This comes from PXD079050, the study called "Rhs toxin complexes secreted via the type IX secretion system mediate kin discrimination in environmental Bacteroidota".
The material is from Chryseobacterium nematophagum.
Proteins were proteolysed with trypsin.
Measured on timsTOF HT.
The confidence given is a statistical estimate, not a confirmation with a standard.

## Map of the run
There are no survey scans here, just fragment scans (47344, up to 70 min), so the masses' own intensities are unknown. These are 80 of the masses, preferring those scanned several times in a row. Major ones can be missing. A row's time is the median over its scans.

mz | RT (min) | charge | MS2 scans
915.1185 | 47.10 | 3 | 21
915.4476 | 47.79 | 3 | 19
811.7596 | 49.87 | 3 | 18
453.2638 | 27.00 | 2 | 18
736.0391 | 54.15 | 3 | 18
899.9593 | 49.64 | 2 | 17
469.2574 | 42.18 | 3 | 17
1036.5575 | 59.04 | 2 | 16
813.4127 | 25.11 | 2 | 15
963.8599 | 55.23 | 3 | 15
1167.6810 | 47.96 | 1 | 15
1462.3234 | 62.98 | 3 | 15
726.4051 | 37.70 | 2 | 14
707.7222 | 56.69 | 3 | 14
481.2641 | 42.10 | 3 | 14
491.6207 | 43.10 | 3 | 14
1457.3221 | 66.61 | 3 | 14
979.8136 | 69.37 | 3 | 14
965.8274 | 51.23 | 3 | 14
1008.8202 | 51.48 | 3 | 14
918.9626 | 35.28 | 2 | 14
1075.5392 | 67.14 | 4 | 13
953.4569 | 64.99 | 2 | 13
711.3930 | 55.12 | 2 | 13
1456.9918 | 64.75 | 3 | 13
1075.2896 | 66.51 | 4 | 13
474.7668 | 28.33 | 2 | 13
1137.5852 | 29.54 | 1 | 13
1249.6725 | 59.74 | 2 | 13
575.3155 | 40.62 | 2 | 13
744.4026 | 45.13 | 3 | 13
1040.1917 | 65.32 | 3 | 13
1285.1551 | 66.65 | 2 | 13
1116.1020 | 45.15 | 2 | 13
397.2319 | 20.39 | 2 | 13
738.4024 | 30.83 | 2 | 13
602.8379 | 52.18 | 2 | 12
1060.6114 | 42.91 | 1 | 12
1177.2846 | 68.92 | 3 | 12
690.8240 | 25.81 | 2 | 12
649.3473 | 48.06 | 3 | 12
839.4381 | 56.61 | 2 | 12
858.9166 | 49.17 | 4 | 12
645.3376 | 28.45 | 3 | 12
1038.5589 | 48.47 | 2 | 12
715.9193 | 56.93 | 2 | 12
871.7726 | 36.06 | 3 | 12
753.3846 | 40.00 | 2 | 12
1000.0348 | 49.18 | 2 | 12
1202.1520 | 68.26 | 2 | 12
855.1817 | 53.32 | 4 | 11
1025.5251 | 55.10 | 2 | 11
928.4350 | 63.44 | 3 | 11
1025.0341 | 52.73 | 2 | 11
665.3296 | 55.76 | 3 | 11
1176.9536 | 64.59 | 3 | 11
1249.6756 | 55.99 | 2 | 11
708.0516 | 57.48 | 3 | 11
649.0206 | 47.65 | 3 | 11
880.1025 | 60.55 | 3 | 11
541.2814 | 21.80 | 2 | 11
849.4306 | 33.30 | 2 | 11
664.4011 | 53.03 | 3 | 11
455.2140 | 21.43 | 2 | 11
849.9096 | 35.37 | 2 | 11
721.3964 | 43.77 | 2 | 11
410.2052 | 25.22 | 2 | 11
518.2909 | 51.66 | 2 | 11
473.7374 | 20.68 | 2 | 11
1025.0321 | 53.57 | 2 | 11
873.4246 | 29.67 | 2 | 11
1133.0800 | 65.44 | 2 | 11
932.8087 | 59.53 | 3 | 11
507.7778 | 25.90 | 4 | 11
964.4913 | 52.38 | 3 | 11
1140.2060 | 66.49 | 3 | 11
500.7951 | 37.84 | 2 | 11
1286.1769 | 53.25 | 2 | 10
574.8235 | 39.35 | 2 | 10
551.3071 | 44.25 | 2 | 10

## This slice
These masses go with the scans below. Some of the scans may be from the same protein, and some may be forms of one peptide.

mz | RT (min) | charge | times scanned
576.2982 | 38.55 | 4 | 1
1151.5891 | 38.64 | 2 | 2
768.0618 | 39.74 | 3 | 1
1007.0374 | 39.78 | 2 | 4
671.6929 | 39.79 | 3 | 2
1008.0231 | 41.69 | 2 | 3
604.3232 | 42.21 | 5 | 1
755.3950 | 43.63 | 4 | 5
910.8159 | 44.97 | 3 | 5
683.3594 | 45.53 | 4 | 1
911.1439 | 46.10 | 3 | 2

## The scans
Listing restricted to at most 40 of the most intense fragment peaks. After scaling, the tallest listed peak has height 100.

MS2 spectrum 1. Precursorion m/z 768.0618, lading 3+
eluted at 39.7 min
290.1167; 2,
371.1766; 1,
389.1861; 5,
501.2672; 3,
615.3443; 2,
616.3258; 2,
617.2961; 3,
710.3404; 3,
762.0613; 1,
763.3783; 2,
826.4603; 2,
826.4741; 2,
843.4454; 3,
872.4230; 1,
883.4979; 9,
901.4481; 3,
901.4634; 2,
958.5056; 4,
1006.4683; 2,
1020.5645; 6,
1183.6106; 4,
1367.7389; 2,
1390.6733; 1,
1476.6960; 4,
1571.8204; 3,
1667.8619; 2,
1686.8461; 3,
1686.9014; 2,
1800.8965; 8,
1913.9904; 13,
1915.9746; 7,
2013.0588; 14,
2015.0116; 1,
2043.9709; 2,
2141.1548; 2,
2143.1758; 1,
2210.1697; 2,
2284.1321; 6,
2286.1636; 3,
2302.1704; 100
Suggested sequence: no peptide assigned

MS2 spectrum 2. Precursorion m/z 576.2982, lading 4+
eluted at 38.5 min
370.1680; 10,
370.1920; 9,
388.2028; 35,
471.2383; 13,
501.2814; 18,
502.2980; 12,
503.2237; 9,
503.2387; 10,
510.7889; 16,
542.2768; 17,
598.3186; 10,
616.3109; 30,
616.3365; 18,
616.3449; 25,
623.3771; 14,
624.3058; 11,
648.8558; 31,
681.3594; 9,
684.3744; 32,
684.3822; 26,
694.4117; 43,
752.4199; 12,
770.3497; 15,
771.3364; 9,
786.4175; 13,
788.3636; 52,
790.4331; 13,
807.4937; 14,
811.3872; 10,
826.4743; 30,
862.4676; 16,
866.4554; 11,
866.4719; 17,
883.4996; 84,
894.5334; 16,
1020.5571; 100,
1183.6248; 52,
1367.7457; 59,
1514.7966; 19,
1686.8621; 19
Suggested sequence: C[Carbamidomethyl]KVIDN[Deamidated]GFAIYHGPINQNLK
Match probability: 0.98
Runners-up: n/a
Peaks accounted for:
- 502.2980: y4
- 616.3449: y5
- 826.4743: y7
- 883.4996: y8
- 1020.5571: y9
- 510.7889: y9²⁺
- 1183.6248: y10
- 648.8558: y11²⁺
- 1367.7457: y12
- 684.3744: y12²⁺
- 1514.7966: y13
- 786.4175: y14²⁺
- 388.2028: b3
- 501.2814: b4
- 616.3109: b5
- 788.3636: b7
- 1686.8621: b15
- 866.4719: y8-NH3
- 370.1920: b3-H2O
- 770.3497: b7-H2O
- 771.3364: b7-NH3
- 471.2383: int. IYHG

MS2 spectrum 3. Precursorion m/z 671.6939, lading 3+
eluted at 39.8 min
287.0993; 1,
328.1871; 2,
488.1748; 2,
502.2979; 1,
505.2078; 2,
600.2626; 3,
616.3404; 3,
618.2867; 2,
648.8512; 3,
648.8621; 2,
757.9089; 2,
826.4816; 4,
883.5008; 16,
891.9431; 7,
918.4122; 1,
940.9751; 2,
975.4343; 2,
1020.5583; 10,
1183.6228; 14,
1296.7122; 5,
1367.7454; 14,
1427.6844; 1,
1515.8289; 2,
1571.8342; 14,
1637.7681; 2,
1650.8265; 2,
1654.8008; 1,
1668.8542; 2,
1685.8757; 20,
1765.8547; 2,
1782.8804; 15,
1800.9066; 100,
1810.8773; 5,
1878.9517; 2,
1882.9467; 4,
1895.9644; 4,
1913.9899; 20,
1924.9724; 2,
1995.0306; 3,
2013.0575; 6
Against scan 2, the neutral mass is about 289.10 Da lighter. Shared peaks include scan 2's y4, y5, y7, y8, y9, y10, y11²⁺ and y12.
Suggested sequence: VIDNGFAIYHGPINQNLK
Match probability: 0.99
Runners-up: n/a
Peaks accounted for:
- 502.2979: y4
- 616.3404: y5
- 826.4816: y7
- 883.5008: y8
- 1020.5583: y9
- 1183.6228: y10
- 1296.7122: y11
- 648.8512: y11²⁺
- 1367.7454: y12
- 757.9089: y13²⁺
- 1571.8342: y14
- 1685.8757: y15
- 1800.9066: y16
- 1913.9899: y17
- 328.1871: b3
- 1668.8542: y15-NH3
- 1782.8804: y16-H2O
- 891.9431: y16-H2O²⁺
- 1895.9644: y17-H2O
- 2013.0575: precursor
- 287.0993: int. DNG

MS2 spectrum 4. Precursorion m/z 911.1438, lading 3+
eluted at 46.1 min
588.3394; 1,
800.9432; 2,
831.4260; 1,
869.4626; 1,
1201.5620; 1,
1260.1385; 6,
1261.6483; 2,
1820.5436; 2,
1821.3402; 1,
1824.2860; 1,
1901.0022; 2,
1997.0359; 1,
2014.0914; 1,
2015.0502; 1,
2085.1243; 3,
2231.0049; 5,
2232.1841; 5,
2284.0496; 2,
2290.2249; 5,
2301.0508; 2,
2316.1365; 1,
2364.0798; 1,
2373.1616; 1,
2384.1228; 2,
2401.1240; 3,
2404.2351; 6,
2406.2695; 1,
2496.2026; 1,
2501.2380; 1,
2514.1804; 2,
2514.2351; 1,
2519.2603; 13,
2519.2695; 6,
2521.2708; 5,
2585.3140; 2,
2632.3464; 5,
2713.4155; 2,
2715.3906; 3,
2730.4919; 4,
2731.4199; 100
Suggested sequence: VIDN[Deamidated]GFAIYHGPINQ[Deamidated]NLKFENVVK
Match probability: 0.45
Runners-up: VIDN[Deamidated]GFAIYHGPINQN[Deamidated]LKFENVVK 0.25; VIDN[Deamidated]GFAIYHGPIN[Deamidated]QNLKFENVVK 0.25
The doubt is over which residue is modified.
Fragments explained for the leading candidate:
- 588.3394: y5
- 800.9432: y14²⁺
- 869.4626: y15²⁺
- 1901.0022: y16
- 2014.0914: y17
- 2085.1243: y18
- 2232.1841: y19
- 2404.2351: y21
- 2519.2603: y22
- 1260.1385: y22²⁺
- 2632.3464: y23
- 831.4260: b8
- 1997.0359: b18
- 2585.3140: b23
- 2501.2380: y22-H2O
- 2731.4199: precursor

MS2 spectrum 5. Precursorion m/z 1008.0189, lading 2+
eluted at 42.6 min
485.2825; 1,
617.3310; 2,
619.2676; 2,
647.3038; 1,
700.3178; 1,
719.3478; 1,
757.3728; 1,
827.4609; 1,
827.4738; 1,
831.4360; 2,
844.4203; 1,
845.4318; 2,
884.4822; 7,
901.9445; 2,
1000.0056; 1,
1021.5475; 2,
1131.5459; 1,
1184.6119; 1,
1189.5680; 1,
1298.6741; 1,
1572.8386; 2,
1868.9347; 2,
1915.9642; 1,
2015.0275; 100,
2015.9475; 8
Suggested sequence: VIDN[Deamidated]GFAIYHGPIN[Deamidated]QNLK
Match probability: 0.75
Runners-up: VIDN[Deamidated]GFAIYHGPINQ[Deamidated]NLK 0.15; VIDN[Deamidated]GFAIYHGPINQN[Deamidated]LK 0.05
The doubt is over which residue is modified.
Fragments explained for the leading candidate:
- 617.3310: y5
- 827.4609: y7
- 884.4822: y8
- 1021.5475: y9
- 1184.6119: y10
- 1572.8386: y14
- 844.4203: y15²⁺
- 901.9445: y16²⁺
- 1915.9642: y17
- 647.3038: b6
- 831.4360: b8
- 1131.5459: b10
- 757.3728: b14²⁺
- 1868.9347: b17
- 700.3178: b7-H2O
- 2015.0275: precursor

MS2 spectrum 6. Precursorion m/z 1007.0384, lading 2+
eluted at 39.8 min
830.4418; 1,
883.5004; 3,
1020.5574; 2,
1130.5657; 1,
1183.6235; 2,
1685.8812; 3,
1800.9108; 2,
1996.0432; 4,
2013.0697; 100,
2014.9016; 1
Same neutral mass as scan 3, at another charge and at about the same time. Recurring here: scan 3's y8, y9, y10, y15 and y16.
Suggested sequence: VIDNGFAIYHGPINQNLK
Match probability: 0.90
Runners-up: n/a
Peaks accounted for:
- 883.5004: y8
- 1020.5574: y9
- 1183.6235: y10
- 1685.8812: y15
- 1800.9108: y16
- 830.4418: b8
- 1130.5657: b10
- 2013.0697: precursor

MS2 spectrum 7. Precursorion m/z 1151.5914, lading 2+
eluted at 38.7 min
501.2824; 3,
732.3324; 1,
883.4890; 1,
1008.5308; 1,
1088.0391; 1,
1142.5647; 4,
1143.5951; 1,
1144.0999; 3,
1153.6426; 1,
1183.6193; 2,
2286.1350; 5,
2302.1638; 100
Suggested sequence: C[Carbamidomethyl]KVIDN[Deamidated]GFAIYHGPINQNLK
Match probability: 0.45
Runners-up: C[Carbamidomethyl]KVIDNGFAIYHGPINQNLK via the M+1 peak 0.10
The 1 Da shift has two readings: isotope or deamidation.
Fragments explained for the leading candidate:
- 883.4890: y8
- 1183.6193: y10
- 501.2824: b4
- 1142.5647: precursor-H2O²⁺
- 2302.1638: precursor

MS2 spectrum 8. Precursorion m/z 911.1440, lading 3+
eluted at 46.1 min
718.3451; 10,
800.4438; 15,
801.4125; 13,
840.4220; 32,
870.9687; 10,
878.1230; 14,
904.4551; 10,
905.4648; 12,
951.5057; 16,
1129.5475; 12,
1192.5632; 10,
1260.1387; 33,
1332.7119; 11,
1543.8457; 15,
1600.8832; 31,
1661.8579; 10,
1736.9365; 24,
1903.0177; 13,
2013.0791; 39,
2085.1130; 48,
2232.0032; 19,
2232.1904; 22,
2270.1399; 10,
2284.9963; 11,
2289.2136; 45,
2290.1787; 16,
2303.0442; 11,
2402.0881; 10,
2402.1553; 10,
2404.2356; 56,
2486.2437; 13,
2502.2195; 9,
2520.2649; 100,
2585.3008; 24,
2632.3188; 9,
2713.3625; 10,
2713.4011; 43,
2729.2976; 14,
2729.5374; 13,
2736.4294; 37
Suggested sequence: VIDN[Deamidated]GFAIYHGPINQ[Deamidated]NLKFENVVK
Match probability: 0.30
Runners-up: VIDN[Deamidated]GFAIYHGPINQNLKFEN[Deamidated]VVK 0.20; VIDN[Deamidated]GFAIYHGPINQN[Deamidated]LKFENVVK 0.20; VIDN[Deamidated]GFAIYHGPIN[Deamidated]QNLKFENVVK 0.15
The doubt is over which residue is modified.
Fragments explained for the leading candidate:
- 1543.8457: y13
- 1600.8832: y14
- 2085.1130: y18
- 2232.1904: y19
- 2289.2136: y20
- 2404.2356: y21
- 1260.1387: y22²⁺
- 840.4220: y22³⁺
- 2632.3188: y23
- 878.1230: y23³⁺
- 718.3451: b7
- 2486.2437: b22
- 2585.3008: b23
- 2502.2195: y22-NH3
- 905.4648: precursor-NH3³⁺

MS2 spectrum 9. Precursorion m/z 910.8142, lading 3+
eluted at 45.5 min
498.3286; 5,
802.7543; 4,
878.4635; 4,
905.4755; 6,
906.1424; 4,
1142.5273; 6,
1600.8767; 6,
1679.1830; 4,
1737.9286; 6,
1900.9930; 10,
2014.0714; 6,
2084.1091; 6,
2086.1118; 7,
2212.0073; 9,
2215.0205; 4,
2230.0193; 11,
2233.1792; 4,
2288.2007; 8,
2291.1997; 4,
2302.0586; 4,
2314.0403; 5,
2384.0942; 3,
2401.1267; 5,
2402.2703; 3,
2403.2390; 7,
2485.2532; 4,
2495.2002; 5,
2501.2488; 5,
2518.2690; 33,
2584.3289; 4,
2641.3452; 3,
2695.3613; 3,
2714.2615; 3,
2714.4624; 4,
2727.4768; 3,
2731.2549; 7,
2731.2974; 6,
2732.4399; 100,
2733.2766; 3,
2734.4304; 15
Suggested sequence: VIDNGFAIYHGPINQ[Deamidated]NLKFENVVK
Match probability: 0.30
Runners-up: VIDNGFAIYHGPINQNLKFEN[Deamidated]VVK 0.20; VIDNGFAIYHGPINQN[Deamidated]LKFENVVK 0.15; VIDNGFAIYHGPIN[Deamidated]QNLKFENVVK 0.15
The doubt is over which residue is modified.
Fragments explained for the leading candidate:
- 1600.8767: y14
- 1737.9286: y15
- 1900.9930: y16
- 2014.0714: y17
- 2403.2390: y21
- 2518.2690: y22
- 2485.2532: b22
- 2584.3289: b23
- 2501.2488: y22-NH3

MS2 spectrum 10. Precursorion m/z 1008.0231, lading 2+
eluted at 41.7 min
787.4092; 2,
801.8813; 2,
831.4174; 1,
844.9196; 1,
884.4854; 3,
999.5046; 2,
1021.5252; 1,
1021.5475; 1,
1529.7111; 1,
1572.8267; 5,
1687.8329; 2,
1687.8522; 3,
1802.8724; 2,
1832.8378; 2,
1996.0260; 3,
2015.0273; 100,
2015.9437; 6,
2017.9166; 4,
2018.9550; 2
Suggested sequence: VIDN[Deamidated]GFAIYHGPINQ[Deamidated]NLK
Match probability: 0.40
Runners-up: VIDN[Deamidated]GFAIYHGPIN[Deamidated]QNLK 0.25; VIDN[Deamidated]GFAIYHGPINQN[Deamidated]LK 0.25
The doubt is over which residue is modified.
Fragments explained for the leading candidate:
- 884.4854: y8
- 1021.5475: y9
- 1572.8267: y14
- 1687.8522: y15
- 1802.8724: y16
- 831.4174: b8
- 999.5046: precursor-NH3²⁺
- 2015.0273: precursor

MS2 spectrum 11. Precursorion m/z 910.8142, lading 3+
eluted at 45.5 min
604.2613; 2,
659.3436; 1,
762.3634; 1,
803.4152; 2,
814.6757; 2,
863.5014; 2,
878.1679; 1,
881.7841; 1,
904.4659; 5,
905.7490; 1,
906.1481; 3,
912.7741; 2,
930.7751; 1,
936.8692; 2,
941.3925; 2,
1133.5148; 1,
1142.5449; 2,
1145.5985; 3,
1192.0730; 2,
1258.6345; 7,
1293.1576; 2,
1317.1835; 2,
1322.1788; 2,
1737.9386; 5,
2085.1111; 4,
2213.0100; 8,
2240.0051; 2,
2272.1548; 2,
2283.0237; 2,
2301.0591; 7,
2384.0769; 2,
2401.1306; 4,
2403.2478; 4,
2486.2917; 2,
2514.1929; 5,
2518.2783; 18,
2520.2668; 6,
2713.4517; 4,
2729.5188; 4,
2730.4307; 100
Suggested sequence: VIDNGFAIYHGPINQ[Deamidated]NLKFENVVK
Match probability: 0.30
Runners-up: VIDNGFAIYHGPINQN[Deamidated]LKFENVVK 0.20; VIDNGFAIYHGPIN[Deamidated]QNLKFENVVK 0.15
The doubt is over which residue is modified.
Fragments explained for the leading candidate:
- 863.5014: y7
- 1737.9386: y15
- 2085.1111: y18
- 2403.2478: y21
- 2518.2783: y22
- 2272.1548: b20
- 2730.4307: precursor

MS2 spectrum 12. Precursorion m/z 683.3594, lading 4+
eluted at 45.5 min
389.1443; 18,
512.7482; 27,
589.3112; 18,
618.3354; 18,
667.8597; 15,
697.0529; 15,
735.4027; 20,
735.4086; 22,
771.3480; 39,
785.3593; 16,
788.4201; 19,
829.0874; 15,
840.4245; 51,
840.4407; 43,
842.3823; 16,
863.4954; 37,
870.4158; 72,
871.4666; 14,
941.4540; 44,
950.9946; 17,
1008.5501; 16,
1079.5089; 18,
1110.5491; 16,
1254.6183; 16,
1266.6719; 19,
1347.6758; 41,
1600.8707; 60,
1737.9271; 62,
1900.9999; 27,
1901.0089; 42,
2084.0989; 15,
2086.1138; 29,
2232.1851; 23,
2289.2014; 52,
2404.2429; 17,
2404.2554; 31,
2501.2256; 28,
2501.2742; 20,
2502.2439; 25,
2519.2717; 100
Suggested sequence: VIDNGFAIYHGPINQ[Deamidated]NLKFENVVK
Match probability: 0.40
Runners-up: VIDNGFAIYHGPIN[Deamidated]QNLKFENVVK 0.25; VIDNGFAIYHGPINQN[Deamidated]LKFENVVK 0.20
The doubt is over which residue is modified.
Fragments explained for the leading candidate:
- 735.4027: y6
- 863.4954: y7
- 1600.8707: y14
- 1737.9271: y15
- 1900.9999: y16
- 950.9946: y16²⁺
- 2232.1851: y19
- 2289.2014: y20
- 829.0874: b22³⁺
- 2501.2256: y22-NH3
- 2502.2439: y22-NH3 isotope

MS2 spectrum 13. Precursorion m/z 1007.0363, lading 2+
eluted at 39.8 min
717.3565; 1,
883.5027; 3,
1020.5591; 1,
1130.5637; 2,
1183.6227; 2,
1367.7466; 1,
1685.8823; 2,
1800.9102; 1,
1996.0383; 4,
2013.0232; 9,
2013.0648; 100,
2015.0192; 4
The same neutral mass as scan 3, at another charge and at about the same time. The peaks in common include scan 3's y8, y9, y10, y12, y15 and y16.
Suggested sequence: VIDNGFAIYHGPINQNLK
Match probability: 0.90
Runners-up: n/a
Peaks accounted for:
- 883.5027: y8
- 1020.5591: y9
- 1183.6227: y10
- 1367.7466: y12
- 1685.8823: y15
- 1800.9102: y16
- 717.3565: b7
- 1130.5637: b10
- 2013.0648: precursor

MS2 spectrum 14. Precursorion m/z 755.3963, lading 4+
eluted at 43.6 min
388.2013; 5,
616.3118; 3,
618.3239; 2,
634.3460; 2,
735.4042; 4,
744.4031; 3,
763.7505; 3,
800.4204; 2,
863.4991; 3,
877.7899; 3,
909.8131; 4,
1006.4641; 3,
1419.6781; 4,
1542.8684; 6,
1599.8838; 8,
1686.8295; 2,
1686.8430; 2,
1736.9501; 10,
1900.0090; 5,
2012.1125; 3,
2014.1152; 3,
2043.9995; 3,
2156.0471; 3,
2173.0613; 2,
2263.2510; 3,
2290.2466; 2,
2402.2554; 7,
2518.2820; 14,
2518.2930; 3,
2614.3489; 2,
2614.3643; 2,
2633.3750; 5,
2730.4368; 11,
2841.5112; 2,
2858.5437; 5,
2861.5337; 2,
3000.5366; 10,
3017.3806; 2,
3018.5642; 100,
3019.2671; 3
Against scan 2, this peptide measures about 716.39 Da heavier. Recurring here: that scan's b3, b5 and b15. Moved by the same mass: that scan's y7 to 1542.8684 (y13 here), y8 to 1599.8838 (y14 here), y9 to 1736.9501 (y15 here), y10 to 1900.0090 (y16 here).
Suggested sequence: C[Carbamidomethyl]KVIDN[Deamidated]GFAIYHGPINQNLKFENVVK
Match probability: 0.90
Runners-up: n/a
Peaks accounted for:
- 735.4042: y6
- 863.4991: y7
- 1542.8684: y13
- 1599.8838: y14
- 1736.9501: y15
- 1900.0090: y16
- 744.4031: y19³⁺
- 2518.2820: y22
- 877.7899: y23³⁺
- 2730.4368: y24
- 2858.5437: y25
- 388.2013: b3
- 616.3118: b5
- 1006.4641: b9
- 1419.6781: b12
- 1686.8295: b15
- 2156.0471: b19
- 2614.3489: y23-NH3
- 2841.5112: y25-NH3
- 3018.5642: precursor

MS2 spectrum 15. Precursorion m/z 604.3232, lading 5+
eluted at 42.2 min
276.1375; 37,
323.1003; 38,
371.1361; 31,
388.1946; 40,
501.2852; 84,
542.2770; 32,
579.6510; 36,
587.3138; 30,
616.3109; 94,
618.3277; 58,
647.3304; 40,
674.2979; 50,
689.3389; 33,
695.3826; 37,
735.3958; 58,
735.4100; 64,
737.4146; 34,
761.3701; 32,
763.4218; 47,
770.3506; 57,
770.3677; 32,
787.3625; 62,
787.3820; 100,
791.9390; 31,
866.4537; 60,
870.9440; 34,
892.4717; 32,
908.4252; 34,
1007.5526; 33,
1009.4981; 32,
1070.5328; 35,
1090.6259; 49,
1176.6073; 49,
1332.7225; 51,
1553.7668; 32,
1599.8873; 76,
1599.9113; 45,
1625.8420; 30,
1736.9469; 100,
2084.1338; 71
Compared with scan 14, this peptide measures about 0.98 Da lighter. Shared peaks include scan 14's b3, b5, y6, y14 and y15.
Suggested sequence: C[Carbamidomethyl]KVIDNGFAIYHGPINQNLKFENVVK
Match probability: 0.90
Runners-up: n/a
Peaks accounted for:
- 735.4100: y6
- 1090.6259: y9
- 1332.7225: y11
- 1599.8873: y14
- 1736.9469: y15
- 579.6510: y15³⁺
- 2084.1338: y18
- 695.3826: y18³⁺
- 763.4218: y20³⁺
- 388.1946: b3
- 501.2852: b4
- 616.3109: b5
- 787.3820: b7
- 791.9390: y14-NH3²⁺
- 770.3506: b7-NH3

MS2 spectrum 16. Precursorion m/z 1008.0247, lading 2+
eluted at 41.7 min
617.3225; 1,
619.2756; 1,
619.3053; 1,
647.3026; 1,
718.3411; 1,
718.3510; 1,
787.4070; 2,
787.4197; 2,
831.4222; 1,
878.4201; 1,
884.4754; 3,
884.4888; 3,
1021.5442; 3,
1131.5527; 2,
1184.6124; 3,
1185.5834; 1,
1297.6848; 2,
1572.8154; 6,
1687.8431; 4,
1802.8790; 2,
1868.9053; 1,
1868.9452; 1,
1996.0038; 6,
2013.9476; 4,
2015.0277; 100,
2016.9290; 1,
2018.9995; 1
Suggested sequence: VIDN[Deamidated]GFAIYHGPINQ[Deamidated]NLK
Match probability: 0.40
Runners-up: VIDN[Deamidated]GFAIYHGPINQN[Deamidated]LK 0.35; VIDN[Deamidated]GFAIYHGPIN[Deamidated]QNLK 0.25
The doubt is over which residue is modified.
Fragments explained for the leading candidate:
- 617.3225: y5
- 884.4888: y8
- 1021.5442: y9
- 1184.6124: y10
- 1297.6848: y11
- 1572.8154: y14
- 1687.8431: y15
- 1802.8790: y16
- 647.3026: b6
- 718.3411: b7
- 831.4222: b8
- 1131.5527: b10
- 878.4201: b16²⁺
- 1868.9053: b17
- 619.3053: a6
- 2015.0277: precursor

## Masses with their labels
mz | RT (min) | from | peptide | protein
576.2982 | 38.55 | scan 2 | C[Carbamidomethyl]KVIDN[Deamidated]GFAIYHGPINQNLK | 1-phosphatidylinositol phosphodiesterase (A0A3M7LGE2)
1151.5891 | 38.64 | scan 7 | C[Carbamidomethyl]KVIDN[Deamidated]GFAIYHGPINQNLK (only a guess) | 1-phosphatidylinositol phosphodiesterase (A0A3M7LGE2), if the peptide is right
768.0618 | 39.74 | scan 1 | not assigned | -
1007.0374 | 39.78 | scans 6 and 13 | VIDNGFAIYHGPINQNLK | 1-phosphatidylinositol phosphodiesterase (A0A3M7LGE2)
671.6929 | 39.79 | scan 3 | VIDNGFAIYHGPINQNLK | 1-phosphatidylinositol phosphodiesterase (A0A3M7LGE2)
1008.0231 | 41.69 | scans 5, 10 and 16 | VIDN[Deamidated]GFAIYHGPIN[Deamidated]QNLK (site uncertain) | 1-phosphatidylinositol phosphodiesterase (A0A3M7LGE2)
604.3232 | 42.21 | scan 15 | C[Carbamidomethyl]KVIDNGFAIYHGPINQNLKFENVVK | 1-phosphatidylinositol phosphodiesterase (A0A3M7LGE2)
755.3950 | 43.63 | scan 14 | C[Carbamidomethyl]KVIDN[Deamidated]GFAIYHGPINQNLKFENVVK | 1-phosphatidylinositol phosphodiesterase (A0A3M7LGE2)
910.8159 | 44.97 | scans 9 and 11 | VIDNGFAIYHGPINQ[Deamidated]NLKFENVVK (only a guess) | 1-phosphatidylinositol phosphodiesterase (A0A3M7LGE2), if the peptide is right
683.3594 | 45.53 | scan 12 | VIDNGFAIYHGPINQ[Deamidated]NLKFENVVK (site uncertain) | 1-phosphatidylinositol phosphodiesterase (A0A3M7LGE2)
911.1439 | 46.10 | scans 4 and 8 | VIDN[Deamidated]GFAIYHGPINQ[Deamidated]NLKFENVVK (site uncertain) | 1-phosphatidylinositol phosphodiesterase (A0A3M7LGE2)

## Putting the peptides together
- Scans 2, 3, 4, 5, 6, 8, 9, 10, 12, 13, 14, 15 and 16: 4 peptides of 1-phosphatidylinositol phosphodiesterase (D1632_04085, A0A3M7LGE2). These scans cover residues 108-133 of its 331 residues. Scans 7 and 11 may belong here too.